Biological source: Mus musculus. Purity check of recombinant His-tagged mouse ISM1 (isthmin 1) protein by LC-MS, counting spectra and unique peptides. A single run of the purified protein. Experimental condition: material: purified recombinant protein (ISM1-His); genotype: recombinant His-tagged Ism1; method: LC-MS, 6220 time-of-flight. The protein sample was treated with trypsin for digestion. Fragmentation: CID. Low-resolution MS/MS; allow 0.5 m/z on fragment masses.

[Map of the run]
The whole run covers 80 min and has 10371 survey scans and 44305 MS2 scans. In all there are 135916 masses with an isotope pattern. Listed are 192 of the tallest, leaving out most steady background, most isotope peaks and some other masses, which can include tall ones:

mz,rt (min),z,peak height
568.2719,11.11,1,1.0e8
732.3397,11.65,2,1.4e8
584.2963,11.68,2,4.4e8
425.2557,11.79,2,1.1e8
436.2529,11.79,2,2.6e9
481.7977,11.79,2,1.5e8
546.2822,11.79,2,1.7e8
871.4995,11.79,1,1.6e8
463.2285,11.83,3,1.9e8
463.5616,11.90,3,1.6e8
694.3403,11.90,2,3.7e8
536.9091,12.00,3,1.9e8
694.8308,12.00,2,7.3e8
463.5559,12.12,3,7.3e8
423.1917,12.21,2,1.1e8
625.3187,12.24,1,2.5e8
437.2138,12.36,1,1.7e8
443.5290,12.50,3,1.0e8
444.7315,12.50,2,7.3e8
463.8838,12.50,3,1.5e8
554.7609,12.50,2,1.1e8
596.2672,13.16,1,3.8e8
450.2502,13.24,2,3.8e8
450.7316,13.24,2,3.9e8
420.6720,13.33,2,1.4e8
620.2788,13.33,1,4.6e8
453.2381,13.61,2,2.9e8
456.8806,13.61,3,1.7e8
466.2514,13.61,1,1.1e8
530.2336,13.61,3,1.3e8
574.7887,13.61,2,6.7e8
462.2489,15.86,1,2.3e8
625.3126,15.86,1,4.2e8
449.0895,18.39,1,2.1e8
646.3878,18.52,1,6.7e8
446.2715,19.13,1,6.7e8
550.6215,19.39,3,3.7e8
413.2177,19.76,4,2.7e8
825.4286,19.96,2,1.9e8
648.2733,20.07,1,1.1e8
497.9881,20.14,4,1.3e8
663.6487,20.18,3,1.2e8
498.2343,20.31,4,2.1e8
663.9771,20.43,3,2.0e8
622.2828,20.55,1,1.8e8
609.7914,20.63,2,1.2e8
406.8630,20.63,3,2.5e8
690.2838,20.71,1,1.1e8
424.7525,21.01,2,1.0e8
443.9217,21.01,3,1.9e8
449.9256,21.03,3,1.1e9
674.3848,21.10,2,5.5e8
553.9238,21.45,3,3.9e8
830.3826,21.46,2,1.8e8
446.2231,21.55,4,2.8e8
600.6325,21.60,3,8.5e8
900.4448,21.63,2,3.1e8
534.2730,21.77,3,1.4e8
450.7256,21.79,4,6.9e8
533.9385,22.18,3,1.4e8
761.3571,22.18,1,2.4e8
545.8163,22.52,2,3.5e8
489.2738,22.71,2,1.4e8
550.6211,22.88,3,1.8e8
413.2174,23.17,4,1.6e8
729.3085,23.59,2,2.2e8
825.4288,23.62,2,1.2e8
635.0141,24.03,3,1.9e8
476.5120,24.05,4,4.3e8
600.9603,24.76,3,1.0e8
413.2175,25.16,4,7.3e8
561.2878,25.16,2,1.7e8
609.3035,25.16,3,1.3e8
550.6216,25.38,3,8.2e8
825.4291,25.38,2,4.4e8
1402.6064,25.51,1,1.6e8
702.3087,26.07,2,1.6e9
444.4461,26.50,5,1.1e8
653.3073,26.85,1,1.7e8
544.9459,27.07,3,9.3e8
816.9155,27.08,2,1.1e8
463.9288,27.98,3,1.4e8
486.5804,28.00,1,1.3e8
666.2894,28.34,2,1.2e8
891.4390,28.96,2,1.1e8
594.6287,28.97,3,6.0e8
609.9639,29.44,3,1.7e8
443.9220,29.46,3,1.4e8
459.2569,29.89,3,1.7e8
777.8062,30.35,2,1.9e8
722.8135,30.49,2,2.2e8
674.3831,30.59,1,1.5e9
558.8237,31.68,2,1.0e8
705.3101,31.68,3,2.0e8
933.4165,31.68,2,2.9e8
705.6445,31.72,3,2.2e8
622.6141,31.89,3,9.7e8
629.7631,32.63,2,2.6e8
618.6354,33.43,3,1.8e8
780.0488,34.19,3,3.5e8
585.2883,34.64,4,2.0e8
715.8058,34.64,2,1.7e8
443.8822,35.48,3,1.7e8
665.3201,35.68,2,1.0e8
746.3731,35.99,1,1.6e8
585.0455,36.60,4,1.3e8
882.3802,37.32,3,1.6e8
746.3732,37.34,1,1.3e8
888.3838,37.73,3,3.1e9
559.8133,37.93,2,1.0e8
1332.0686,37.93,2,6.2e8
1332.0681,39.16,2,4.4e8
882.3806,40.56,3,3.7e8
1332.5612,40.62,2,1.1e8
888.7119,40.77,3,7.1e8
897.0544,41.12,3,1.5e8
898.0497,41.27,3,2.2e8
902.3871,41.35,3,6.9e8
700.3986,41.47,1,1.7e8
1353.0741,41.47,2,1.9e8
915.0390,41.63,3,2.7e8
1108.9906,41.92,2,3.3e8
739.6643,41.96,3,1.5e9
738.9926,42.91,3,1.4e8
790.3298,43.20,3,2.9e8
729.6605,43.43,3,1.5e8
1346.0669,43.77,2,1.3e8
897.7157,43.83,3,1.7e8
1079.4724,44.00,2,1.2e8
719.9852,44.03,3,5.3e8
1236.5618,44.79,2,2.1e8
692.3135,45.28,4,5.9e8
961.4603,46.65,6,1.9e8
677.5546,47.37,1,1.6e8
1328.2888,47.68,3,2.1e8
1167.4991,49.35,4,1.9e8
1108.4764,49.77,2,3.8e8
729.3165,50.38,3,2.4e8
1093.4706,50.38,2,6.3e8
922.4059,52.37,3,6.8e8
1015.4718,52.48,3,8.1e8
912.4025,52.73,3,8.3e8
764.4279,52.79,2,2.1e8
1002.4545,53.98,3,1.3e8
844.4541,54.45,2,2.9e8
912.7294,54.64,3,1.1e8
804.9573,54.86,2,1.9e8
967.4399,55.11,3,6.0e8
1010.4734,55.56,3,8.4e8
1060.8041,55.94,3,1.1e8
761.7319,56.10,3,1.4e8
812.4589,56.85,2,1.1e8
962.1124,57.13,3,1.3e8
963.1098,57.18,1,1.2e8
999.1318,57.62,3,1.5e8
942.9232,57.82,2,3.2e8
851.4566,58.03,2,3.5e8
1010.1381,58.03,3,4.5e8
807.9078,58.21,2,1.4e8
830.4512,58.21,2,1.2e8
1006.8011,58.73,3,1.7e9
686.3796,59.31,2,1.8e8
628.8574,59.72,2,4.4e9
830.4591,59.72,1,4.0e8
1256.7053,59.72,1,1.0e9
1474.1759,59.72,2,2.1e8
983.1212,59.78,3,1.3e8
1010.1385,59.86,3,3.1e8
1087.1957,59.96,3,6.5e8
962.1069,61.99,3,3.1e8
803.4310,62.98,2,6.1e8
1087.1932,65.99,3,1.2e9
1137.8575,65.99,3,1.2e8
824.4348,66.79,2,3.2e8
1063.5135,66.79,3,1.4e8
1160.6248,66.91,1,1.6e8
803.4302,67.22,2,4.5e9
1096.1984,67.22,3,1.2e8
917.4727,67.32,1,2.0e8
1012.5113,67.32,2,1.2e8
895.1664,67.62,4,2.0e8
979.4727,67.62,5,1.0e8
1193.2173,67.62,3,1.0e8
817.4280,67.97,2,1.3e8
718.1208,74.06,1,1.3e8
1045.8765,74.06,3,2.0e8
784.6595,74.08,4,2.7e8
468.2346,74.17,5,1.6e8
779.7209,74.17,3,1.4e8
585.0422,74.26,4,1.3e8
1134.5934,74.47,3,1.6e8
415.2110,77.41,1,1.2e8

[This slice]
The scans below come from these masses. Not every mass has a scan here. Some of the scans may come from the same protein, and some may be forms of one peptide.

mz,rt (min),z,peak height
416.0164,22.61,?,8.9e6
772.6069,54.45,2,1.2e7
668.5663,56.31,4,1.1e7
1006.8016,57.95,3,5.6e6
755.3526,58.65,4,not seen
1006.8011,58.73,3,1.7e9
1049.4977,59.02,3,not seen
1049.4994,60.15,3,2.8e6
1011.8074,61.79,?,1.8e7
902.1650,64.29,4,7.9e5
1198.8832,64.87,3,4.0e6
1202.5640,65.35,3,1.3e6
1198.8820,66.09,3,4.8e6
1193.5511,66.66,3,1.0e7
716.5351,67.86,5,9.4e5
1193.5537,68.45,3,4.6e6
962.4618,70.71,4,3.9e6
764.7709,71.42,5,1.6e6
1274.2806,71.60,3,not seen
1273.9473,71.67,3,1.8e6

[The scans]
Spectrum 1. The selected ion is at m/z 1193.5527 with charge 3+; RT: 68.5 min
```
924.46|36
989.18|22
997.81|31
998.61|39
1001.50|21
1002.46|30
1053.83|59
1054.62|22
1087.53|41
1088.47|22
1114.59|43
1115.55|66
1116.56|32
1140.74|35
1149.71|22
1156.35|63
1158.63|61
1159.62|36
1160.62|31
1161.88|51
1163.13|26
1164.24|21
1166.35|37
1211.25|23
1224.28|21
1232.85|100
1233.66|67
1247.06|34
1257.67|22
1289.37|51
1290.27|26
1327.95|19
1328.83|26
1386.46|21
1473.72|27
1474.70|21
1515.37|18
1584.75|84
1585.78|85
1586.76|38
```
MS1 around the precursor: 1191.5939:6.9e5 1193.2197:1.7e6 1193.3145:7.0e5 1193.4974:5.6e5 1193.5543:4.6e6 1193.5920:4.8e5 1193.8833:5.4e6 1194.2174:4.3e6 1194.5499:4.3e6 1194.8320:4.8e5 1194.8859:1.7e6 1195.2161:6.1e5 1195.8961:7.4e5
Best match: YMHKVIN[+0.9840]DLPSC[+71.0371]PC[+71.0371]SYPTEVAYSTADIFDR
Certainty: weak
Next best: YMHKVINDLPSC[+71.0371]PC[+71.0371]SYPTEVAYSTADIFDR with an M+1 precursor - very weak
From: Isthmin-1 (Ism1, A2ATD1), if the peptide is right
Fragment matches under the best match: y21(2+) = 1232.85, y14 isotope = 1585.78, y14 = 1584.75, b9 = 1115.55, y10 = 1158.63, y18(2+) = 1053.83, b19(2+) = 1161.88, y22(2+) = 1289.37, y9 = 1087.53, y8 = 924.46, y10 isotope = 1159.62, y19(2+) = 1140.74, b21(2+) = 1247.06, b9 isotope = 1116.56, b16(2+) = 997.81, b8 = 1002.46, b12 = 1473.72, b20(2+) = 1211.25, y9 isotope = 1088.47, b16-18(2+) = 989.18, y11 = 1257.67, b12 isotope = 1474.70, b22(2+) = 1327.95, b26(2+) = 1515.37

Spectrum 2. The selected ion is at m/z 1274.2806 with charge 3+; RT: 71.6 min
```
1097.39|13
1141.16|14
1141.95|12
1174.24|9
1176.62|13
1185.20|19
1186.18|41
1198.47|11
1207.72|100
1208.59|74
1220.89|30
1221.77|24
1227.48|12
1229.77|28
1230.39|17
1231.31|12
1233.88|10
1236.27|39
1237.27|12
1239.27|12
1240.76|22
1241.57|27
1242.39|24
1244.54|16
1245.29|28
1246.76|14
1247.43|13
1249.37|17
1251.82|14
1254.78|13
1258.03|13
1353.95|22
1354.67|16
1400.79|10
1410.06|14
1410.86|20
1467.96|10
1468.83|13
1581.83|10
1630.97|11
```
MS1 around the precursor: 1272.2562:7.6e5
Best match: YMHKVINDLPSC[+71.0371]PC[+71.0371]SYPTEVAYSTADIFDRIK with an M+2 precursor
Certainty: weak
From: Isthmin-1 (Ism1, A2ATD1), if the peptide is right
Fragment matches: y24(2+) = 1410.06, y20(2+) = 1174.24

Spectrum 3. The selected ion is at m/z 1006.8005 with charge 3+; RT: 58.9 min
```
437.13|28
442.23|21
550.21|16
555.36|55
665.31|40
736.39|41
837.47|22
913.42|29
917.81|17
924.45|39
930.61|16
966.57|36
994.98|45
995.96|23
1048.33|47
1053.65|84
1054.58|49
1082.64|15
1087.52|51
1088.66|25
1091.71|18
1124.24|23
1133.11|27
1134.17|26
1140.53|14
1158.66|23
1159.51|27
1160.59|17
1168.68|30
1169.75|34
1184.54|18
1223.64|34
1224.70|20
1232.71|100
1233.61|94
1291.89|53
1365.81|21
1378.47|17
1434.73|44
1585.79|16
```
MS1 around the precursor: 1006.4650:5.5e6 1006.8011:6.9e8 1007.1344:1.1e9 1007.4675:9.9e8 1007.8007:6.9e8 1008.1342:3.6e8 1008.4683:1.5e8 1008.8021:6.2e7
Best match: VINDLPSC[+71.0371]PC[+71.0371]SYPTEVAYSTADIFDR
Certainty: strong
From: Isthmin-1 (Ism1, A2ATD1)
Fragment matches: y21(2+) = 1232.71, y18(2+) = 1053.65, b5 = 555.36, b23(2+) = 1291.89, y9 = 1087.52, b18(2+) = 1048.33, b12 = 1434.73, y6 = 736.39, y5 = 665.31, y8 = 924.45, b17(2+) = 966.57, b21-18(2+) = 1168.68, b8 = 913.42, y3 = 437.13, b20-18(2+) = 1133.11, y9 isotope = 1088.66, y10 = 1158.66, y7 = 837.47, b4 = 442.23, b19(2+) = 1091.71, b10 = 1184.54, y16(2+) = 917.81, y4 = 550.21, b19-18(2+) = 1082.64, y19(2+) or y10-18 = 1140.53

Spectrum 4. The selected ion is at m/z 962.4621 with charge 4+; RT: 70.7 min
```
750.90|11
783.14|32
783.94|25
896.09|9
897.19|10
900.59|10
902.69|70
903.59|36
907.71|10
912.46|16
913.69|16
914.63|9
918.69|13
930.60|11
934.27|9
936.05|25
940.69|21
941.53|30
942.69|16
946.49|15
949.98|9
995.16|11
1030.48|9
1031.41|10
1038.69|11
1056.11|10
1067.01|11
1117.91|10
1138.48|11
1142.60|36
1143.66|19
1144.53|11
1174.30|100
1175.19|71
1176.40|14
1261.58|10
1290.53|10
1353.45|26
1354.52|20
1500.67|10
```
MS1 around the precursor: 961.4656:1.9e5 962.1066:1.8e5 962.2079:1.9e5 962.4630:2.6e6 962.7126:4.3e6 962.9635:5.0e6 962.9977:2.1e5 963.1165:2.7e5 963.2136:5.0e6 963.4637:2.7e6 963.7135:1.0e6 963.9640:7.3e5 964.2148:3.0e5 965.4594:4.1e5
Best match: [+27.9949]-YMHKVINDLPSC[+71.0371]PC[+71.0371]SYPTEVAYSTADIFDRIK
Certainty: very weak
From: Isthmin-1 (Ism1, A2ATD1), if the peptide is right
Fragment matches: y20(2+) = 1174.30, y23(3+) = 902.69, b9 = 1142.60, y20(3+) = 783.14, y23(2+) = 1353.45, b9 isotope = 1143.66, y16(2+) = 913.69, b12(2+) or y19(3+) = 750.90, y18(2+) = 1038.69, y17(2+) = 995.16, y21(2+) = 1261.58, b12 = 1500.67

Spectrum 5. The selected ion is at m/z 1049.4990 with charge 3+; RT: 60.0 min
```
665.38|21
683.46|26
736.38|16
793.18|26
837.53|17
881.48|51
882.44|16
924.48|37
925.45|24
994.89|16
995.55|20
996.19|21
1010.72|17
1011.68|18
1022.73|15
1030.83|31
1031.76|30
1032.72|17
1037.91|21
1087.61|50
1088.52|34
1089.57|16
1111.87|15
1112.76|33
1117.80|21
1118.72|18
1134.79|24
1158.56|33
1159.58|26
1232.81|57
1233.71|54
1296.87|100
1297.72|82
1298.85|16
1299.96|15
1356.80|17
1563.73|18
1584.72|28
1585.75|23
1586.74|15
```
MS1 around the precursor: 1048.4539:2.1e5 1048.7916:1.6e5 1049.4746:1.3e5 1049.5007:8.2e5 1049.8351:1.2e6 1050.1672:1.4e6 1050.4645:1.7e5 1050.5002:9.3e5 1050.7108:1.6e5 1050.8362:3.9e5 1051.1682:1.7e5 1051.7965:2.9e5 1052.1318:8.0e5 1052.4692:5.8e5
Relative to scan 3, the neutral mass is about 128.10 Da heavier. Shared peaks include that scan's y5, y6, y7, y8, y9, y10 and y21(2+). Shifted by that mass, divided by the ion's charge: scan 3's b5 to 683.46 (b6 here), b17(2+) to 1030.83 (b18(2+) here).
Best match: KVINDLPSC[+71.0371]PC[+71.0371]SYPTEVAYSTADIFDR
Certainty: strong
From: Isthmin-1 (Ism1, A2ATD1)
Fragment matches: y21(2+) = 1232.81, y9 = 1087.61, y8 = 924.48, y9 isotope = 1088.52, y10 = 1158.56, b18(2+) = 1030.83, y14 = 1584.72, b6 = 683.46, y10 isotope = 1159.58, y14(2+) = 793.18, y8 isotope = 925.45, y14 isotope = 1585.75, y5 = 665.38, y17-18(2+) = 996.19, y7 = 837.53, y6 = 736.38, b17(2+) = 994.89, b19(2+) = 1111.87

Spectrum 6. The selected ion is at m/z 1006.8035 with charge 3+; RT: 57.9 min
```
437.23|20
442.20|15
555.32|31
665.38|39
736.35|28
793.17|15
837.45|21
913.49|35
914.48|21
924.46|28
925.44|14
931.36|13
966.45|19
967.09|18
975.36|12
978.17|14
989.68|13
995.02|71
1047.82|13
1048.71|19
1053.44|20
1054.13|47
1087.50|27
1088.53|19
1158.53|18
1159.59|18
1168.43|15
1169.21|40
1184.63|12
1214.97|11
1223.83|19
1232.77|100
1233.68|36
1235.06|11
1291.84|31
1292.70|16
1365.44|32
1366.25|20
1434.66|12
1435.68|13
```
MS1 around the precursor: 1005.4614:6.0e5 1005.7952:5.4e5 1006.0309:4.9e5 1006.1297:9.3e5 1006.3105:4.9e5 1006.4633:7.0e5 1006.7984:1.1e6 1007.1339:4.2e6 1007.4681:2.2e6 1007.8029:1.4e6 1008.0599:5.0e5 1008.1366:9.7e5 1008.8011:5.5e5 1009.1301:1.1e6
The same precursor as scan 3. Recurring here: scan 3's y5, y6, y7, y8, y9, y10, y18(2+) and y21(2+).
Best match: VINDLPSC[+71.0371]PC[+71.0371]SYPTEVAYSTADIFDR
Certainty: strong
From: Isthmin-1 (Ism1, A2ATD1)
Fragment matches: y21(2+) = 1232.77, y5 = 665.38, b8 = 913.49, b24(2+) = 1365.44, b23(2+) = 1291.84, b5 = 555.32, y8 = 924.46, y6 = 736.35, y9 = 1087.50, b8 isotope = 914.48, y7 = 837.45, y18(2+) = 1053.44, y3 = 437.23, y9 isotope = 1088.53, b17(2+) = 966.45, y10 = 1158.53, b4 = 442.20, y14(2+) = 793.17, y8 isotope = 925.44, b18(2+) = 1047.82, b16(2+) = 931.36, b12 isotope = 1435.68, b12 = 1434.66, b10 = 1184.63, b22(2+) = 1235.06

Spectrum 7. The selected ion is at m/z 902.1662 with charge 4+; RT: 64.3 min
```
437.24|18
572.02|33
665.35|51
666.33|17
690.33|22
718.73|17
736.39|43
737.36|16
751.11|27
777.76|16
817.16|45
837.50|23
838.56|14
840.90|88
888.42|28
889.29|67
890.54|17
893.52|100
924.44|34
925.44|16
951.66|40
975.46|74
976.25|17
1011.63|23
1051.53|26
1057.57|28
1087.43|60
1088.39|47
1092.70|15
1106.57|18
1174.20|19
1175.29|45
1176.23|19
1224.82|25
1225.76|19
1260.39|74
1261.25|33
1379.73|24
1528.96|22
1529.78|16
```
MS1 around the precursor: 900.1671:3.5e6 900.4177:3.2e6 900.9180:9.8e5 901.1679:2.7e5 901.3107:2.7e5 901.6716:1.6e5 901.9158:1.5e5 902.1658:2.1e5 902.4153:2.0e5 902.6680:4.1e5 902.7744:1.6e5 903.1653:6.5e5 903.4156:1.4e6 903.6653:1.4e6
Best match: unknown

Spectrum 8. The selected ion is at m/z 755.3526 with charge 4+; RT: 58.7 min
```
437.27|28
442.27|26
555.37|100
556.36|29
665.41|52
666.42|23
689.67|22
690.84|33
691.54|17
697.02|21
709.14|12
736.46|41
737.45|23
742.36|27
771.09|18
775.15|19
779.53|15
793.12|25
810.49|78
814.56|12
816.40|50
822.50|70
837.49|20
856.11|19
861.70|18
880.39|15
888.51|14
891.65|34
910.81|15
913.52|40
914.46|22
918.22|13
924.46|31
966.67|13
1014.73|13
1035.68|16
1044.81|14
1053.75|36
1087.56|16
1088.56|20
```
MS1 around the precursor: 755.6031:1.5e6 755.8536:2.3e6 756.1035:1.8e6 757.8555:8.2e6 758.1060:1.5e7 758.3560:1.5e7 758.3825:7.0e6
The same neutral mass as scan 3, in a different charge state and at about the same time. The peaks in common include scan 3's y3, y5, y6, y7, y8, y9, y16(2+) and y18(2+).
Best match: VINDLPSC[+71.0371]PC[+71.0371]SYPTEVAYSTADIFDR
Certainty: strong
From: Isthmin-1 (Ism1, A2ATD1)
Fragment matches: b5 = 555.37, y5 = 665.41, y6 = 736.46, b8 = 913.52, y18(2+) = 1053.75, y8 = 924.46, b5 isotope = 556.36, y3 = 437.27, b4 = 442.27, y14(2+) = 793.12, y6 isotope = 737.45, y5 isotope = 666.42, b8 isotope = 914.46, y7 = 837.49, y9 = 1087.56, b17(2+) = 966.67, y16(2+) = 918.22

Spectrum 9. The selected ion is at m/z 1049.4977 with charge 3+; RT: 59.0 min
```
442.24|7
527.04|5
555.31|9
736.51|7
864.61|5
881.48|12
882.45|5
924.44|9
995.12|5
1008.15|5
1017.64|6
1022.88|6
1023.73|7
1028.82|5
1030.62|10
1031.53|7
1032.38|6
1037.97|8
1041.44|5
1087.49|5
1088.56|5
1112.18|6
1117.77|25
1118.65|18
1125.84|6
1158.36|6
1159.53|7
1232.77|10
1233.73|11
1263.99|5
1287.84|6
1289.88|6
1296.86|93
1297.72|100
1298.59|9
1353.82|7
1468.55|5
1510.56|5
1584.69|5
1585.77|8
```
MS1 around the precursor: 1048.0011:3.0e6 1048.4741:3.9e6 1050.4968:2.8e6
Best match: unassigned

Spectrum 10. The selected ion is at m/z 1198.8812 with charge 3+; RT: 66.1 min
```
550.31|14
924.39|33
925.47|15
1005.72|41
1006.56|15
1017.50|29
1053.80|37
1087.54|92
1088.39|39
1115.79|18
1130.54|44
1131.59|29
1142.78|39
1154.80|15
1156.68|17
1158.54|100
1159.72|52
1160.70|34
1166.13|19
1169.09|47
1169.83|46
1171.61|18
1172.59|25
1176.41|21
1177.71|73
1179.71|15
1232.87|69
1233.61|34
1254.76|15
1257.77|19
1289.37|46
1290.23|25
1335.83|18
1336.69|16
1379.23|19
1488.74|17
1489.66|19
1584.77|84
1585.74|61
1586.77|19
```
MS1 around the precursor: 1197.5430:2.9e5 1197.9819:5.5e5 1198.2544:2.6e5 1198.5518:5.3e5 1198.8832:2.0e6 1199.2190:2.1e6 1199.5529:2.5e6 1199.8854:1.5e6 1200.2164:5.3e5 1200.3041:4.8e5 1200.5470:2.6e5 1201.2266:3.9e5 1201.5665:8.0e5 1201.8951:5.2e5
Best match: YM[+15.9949]HKVINDLPSC[+71.0371]PC[+71.0371]SYPTEVAYSTADIFDR with an M+1 precursor
Certainty: weak
Next best: YM[+15.9949]HKVIN[+0.9840]DLPSC[+71.0371]PC[+71.0371]SYPTEVAYSTADIFDR - very weak
From: Isthmin-1 (Ism1, A2ATD1), if the peptide is right
Fragment matches under the best match: y10 = 1158.54, y9 = 1087.54, y14 = 1584.77, y21(2+) = 1232.87, y10 isotope = 1159.72, b19(2+) = 1169.09, y22(2+) = 1289.37, b9 = 1130.54, b16(2+) = 1005.72, y9 isotope = 1088.39, y18(2+) or b17(2+) = 1053.80, y8 = 924.39, b9 isotope = 1131.59, b8 = 1017.50, b12 isotope = 1489.66, y11 = 1257.77, b23(2+) = 1379.23, b22(2+) = 1335.83, b12 = 1488.74, y8 isotope = 925.47, y4 = 550.31

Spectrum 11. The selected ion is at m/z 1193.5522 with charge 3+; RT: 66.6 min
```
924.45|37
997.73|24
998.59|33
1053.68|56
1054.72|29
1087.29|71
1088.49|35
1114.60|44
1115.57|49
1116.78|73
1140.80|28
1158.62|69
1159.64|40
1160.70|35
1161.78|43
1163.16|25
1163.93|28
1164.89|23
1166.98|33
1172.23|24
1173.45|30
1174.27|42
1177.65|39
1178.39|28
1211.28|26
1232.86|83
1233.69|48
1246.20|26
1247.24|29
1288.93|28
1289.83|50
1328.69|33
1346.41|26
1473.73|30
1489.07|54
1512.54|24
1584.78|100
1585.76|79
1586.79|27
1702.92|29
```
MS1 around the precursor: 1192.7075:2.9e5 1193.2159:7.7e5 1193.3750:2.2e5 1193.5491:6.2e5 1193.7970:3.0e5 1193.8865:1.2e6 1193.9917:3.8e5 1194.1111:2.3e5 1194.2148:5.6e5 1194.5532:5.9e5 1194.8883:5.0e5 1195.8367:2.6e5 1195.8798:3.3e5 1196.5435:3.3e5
Best match: YMHKVINDLPSC[+71.0371]PC[+71.0371]SYPTEVAYSTADIFDR with an M+1 precursor
Certainty: weak
Next best: YMHKVIN[+0.9840]DLPSC[+71.0371]PC[+71.0371]SYPTEVAYSTADIFDR - very weak
From: Isthmin-1 (Ism1, A2ATD1)
Fragment matches under the best match: y14 = 1584.78, y21(2+) = 1232.86, y14 isotope = 1585.76, y10 = 1158.62, y18(2+) = 1053.68, b9 = 1114.60, y10 isotope = 1159.64, y8 = 924.45, y19(2+) = 1140.80, y22(2+) = 1288.93, b21(2+) = 1246.20, y23(2+) = 1346.41, b16(2+) = 997.73

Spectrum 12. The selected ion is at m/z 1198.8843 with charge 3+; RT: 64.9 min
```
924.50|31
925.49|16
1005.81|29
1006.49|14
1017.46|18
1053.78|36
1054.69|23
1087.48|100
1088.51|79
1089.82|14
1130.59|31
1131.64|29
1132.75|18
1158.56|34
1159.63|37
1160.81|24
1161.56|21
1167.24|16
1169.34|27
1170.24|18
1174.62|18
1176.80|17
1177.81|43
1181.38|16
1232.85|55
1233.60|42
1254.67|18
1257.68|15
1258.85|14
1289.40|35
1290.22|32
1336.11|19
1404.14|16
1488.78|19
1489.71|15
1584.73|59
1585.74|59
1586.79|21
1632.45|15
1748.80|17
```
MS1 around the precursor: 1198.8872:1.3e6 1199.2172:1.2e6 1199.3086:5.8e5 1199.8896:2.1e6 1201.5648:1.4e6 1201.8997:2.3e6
Best match: YM[+15.9949]HKVIN[+0.9840]DLPSC[+71.0371]PC[+71.0371]SYPTEVAYSTADIFDR
Certainty: weak
Next best: YM[+15.9949]HKVINDLPSC[+71.0371]PC[+71.0371]SYPTEVAYSTADIFDR with an M+1 precursor - very weak
From: Isthmin-1 (Ism1, A2ATD1), if the peptide is right
Fragment matches under the best match: y9 = 1087.48, y9 isotope = 1088.51, y14 isotope = 1585.74, y14 = 1584.73, y21(2+) = 1232.85, y18(2+) or b27(3+) = 1053.78, y22(2+) = 1289.40, y10 = 1158.56, y8 = 924.50, b16(2+) = 1005.81, b19(2+) = 1169.34, b22(2+) = 1336.11, b21(2+) = 1254.67, y8 isotope = 925.49, y24(2+) = 1404.14, y11 = 1257.68, y11 isotope = 1258.85

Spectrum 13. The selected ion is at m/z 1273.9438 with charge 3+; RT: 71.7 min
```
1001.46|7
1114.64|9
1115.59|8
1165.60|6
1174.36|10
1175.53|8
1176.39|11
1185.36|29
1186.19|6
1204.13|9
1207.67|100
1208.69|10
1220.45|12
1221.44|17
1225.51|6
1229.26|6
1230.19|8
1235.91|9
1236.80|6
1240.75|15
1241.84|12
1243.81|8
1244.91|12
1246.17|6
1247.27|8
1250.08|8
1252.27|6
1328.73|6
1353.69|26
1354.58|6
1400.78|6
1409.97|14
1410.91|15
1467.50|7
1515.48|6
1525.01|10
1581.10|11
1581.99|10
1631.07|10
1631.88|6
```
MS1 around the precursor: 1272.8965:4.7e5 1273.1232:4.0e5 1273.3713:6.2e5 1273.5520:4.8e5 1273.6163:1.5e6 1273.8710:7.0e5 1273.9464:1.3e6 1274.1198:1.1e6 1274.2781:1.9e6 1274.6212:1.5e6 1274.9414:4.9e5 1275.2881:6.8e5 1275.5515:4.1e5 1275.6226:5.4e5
Best match: unknown

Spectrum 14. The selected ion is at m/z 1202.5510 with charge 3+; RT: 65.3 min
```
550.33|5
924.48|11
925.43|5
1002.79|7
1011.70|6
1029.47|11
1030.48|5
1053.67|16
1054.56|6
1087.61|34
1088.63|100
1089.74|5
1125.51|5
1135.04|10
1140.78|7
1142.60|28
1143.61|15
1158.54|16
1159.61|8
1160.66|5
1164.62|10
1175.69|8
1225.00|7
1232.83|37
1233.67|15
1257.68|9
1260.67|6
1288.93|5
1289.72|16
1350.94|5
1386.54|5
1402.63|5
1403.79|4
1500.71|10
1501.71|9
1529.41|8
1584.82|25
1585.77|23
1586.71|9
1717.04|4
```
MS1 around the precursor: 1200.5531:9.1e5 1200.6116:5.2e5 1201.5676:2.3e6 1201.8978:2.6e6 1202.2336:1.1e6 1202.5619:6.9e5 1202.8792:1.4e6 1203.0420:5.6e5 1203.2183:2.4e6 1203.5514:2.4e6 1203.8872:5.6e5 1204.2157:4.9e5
Best match: [+27.9949]-YMHKVINDLPSC[+71.0371]PC[+71.0371]SYPTEVAYSTADIFDR
Certainty: very weak
From: Isthmin-1 (Ism1, A2ATD1), if the peptide is right
Fragment matches: y21(2+) = 1232.83, y9 = 1087.61, b9 = 1142.60, y14 = 1584.82, y14 isotope = 1585.77, y18(2+) = 1053.67, y10 = 1158.54, b9 isotope = 1143.61, y8 = 924.48, b8 = 1029.47, b12 = 1500.71, y11 = 1257.68, b12 isotope = 1501.71, y10 isotope = 1159.61, y19(2+) = 1140.78, b16(2+) = 1011.70, b8 isotope = 1030.48, y8 isotope = 925.43, y12 = 1386.54, b9-17 = 1125.51, y4 = 550.33

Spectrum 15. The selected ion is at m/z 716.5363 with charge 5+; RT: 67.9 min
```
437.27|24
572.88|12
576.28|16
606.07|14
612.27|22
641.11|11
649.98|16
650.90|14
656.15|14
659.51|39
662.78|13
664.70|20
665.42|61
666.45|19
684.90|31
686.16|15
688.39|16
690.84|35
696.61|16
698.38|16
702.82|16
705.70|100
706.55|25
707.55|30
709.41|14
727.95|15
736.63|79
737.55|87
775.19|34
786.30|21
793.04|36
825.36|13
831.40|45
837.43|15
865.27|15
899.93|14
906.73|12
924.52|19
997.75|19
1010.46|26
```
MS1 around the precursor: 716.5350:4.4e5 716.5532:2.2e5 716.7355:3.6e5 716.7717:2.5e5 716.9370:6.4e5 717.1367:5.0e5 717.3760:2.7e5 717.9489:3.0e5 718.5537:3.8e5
Best match: YMHKVINDLPSC[+71.0371]PC[+71.0371]SYPTEVAYSTADIFDR with an M+1 precursor
Certainty: strong
From: Isthmin-1 (Ism1, A2ATD1)
Fragment matches: y6 = 736.63, y5 = 665.42, b21(3+) = 831.40, b5 = 659.51, y14(2+) = 793.04, y3 = 437.27, y8 = 924.52, y5 isotope = 666.45, b16(2+) = 997.75, b11(2+) = 649.98, y7 = 837.43

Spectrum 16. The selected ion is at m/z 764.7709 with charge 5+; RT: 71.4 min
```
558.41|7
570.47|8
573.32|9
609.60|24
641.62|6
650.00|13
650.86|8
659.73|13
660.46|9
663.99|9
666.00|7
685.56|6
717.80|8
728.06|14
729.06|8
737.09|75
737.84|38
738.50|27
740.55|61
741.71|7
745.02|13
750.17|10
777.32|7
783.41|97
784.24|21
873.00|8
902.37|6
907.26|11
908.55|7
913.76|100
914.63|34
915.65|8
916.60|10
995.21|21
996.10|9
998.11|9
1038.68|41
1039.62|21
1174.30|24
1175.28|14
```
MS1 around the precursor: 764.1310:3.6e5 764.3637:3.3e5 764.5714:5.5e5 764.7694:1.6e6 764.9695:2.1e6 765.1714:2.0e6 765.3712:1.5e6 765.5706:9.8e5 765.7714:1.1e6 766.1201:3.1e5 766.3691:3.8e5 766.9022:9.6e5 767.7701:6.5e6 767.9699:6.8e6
Best match: YMHKVINDLPSC[+71.0371]PC[+71.0371]SYPTEVAYSTADIFDRIK with an M+1 precursor
Certainty: moderate
Next best: YMHKVIN[+0.9840]DLPSC[+71.0371]PC[+71.0371]SYPTEVAYSTADIFDRIK - very weak
From: Isthmin-1 (Ism1, A2ATD1)
Fragment matches under the best match: y16(2+) = 913.76, y20(3+) = 783.41, b12(2+) = 737.09, y18(2+) = 1038.68, y20(2+) = 1174.30, y16(3+) = 609.60, y17(2+) = 995.21, b11(2+) = 650.00, y13(2+) = 750.17, y17(3+) = 663.99, y5-18 = 660.46

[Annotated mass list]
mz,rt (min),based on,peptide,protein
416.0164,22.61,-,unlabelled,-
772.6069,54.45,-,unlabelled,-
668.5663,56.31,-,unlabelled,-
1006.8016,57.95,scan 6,VINDLPSC[+71.0371]PC[+71.0371]SYPTEVAYSTADIFDR,Ism1
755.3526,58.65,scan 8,VINDLPSC[+71.0371]PC[+71.0371]SYPTEVAYSTADIFDR,Ism1
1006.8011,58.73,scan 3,VINDLPSC[+71.0371]PC[+71.0371]SYPTEVAYSTADIFDR,Ism1
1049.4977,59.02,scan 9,unlabelled,-
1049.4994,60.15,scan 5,KVINDLPSC[+71.0371]PC[+71.0371]SYPTEVAYSTADIFDR,Ism1
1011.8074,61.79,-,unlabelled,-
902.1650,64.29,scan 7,unlabelled,-
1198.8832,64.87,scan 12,YM[+15.9949]HKVIN[+0.9840]DLPSC[+71.0371]PC[+71.0371]SYPTEVAYSTADIFDR (only a guess),"Ism1, if the peptide is right"
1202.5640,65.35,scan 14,[+27.9949]-YMHKVINDLPSC[+71.0371]PC[+71.0371]SYPTEVAYSTADIFDR (only a guess),"Ism1, if the peptide is right"
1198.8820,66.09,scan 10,YM[+15.9949]HKVINDLPSC[+71.0371]PC[+71.0371]SYPTEVAYSTADIFDR with an M+1 precursor (only a guess),"Ism1, if the peptide is right"
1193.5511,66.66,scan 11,YMHKVINDLPSC[+71.0371]PC[+71.0371]SYPTEVAYSTADIFDR with an M+1 precursor (uncertain),Ism1
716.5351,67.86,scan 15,YMHKVINDLPSC[+71.0371]PC[+71.0371]SYPTEVAYSTADIFDR with an M+1 precursor,Ism1
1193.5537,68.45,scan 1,YMHKVIN[+0.9840]DLPSC[+71.0371]PC[+71.0371]SYPTEVAYSTADIFDR (uncertain),"Ism1, if the peptide is right"
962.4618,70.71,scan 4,[+27.9949]-YMHKVINDLPSC[+71.0371]PC[+71.0371]SYPTEVAYSTADIFDRIK (only a guess),"Ism1, if the peptide is right"
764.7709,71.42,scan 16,YMHKVINDLPSC[+71.0371]PC[+71.0371]SYPTEVAYSTADIFDRIK with an M+1 precursor (uncertain),Ism1
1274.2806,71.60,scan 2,YMHKVINDLPSC[+71.0371]PC[+71.0371]SYPTEVAYSTADIFDRIK with an M+2 precursor (uncertain),"Ism1, if the peptide is right"
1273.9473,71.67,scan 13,unlabelled,-

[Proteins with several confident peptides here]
- Scans 3, 5, 6, 8, 11, 15 and 16: 4 peptides of Isthmin-1 (Ism1, A2ATD1). These scans cover residues 301-332 of its 454 residues. Scans 1, 2, 4, 10, 12 and 14 may belong here too.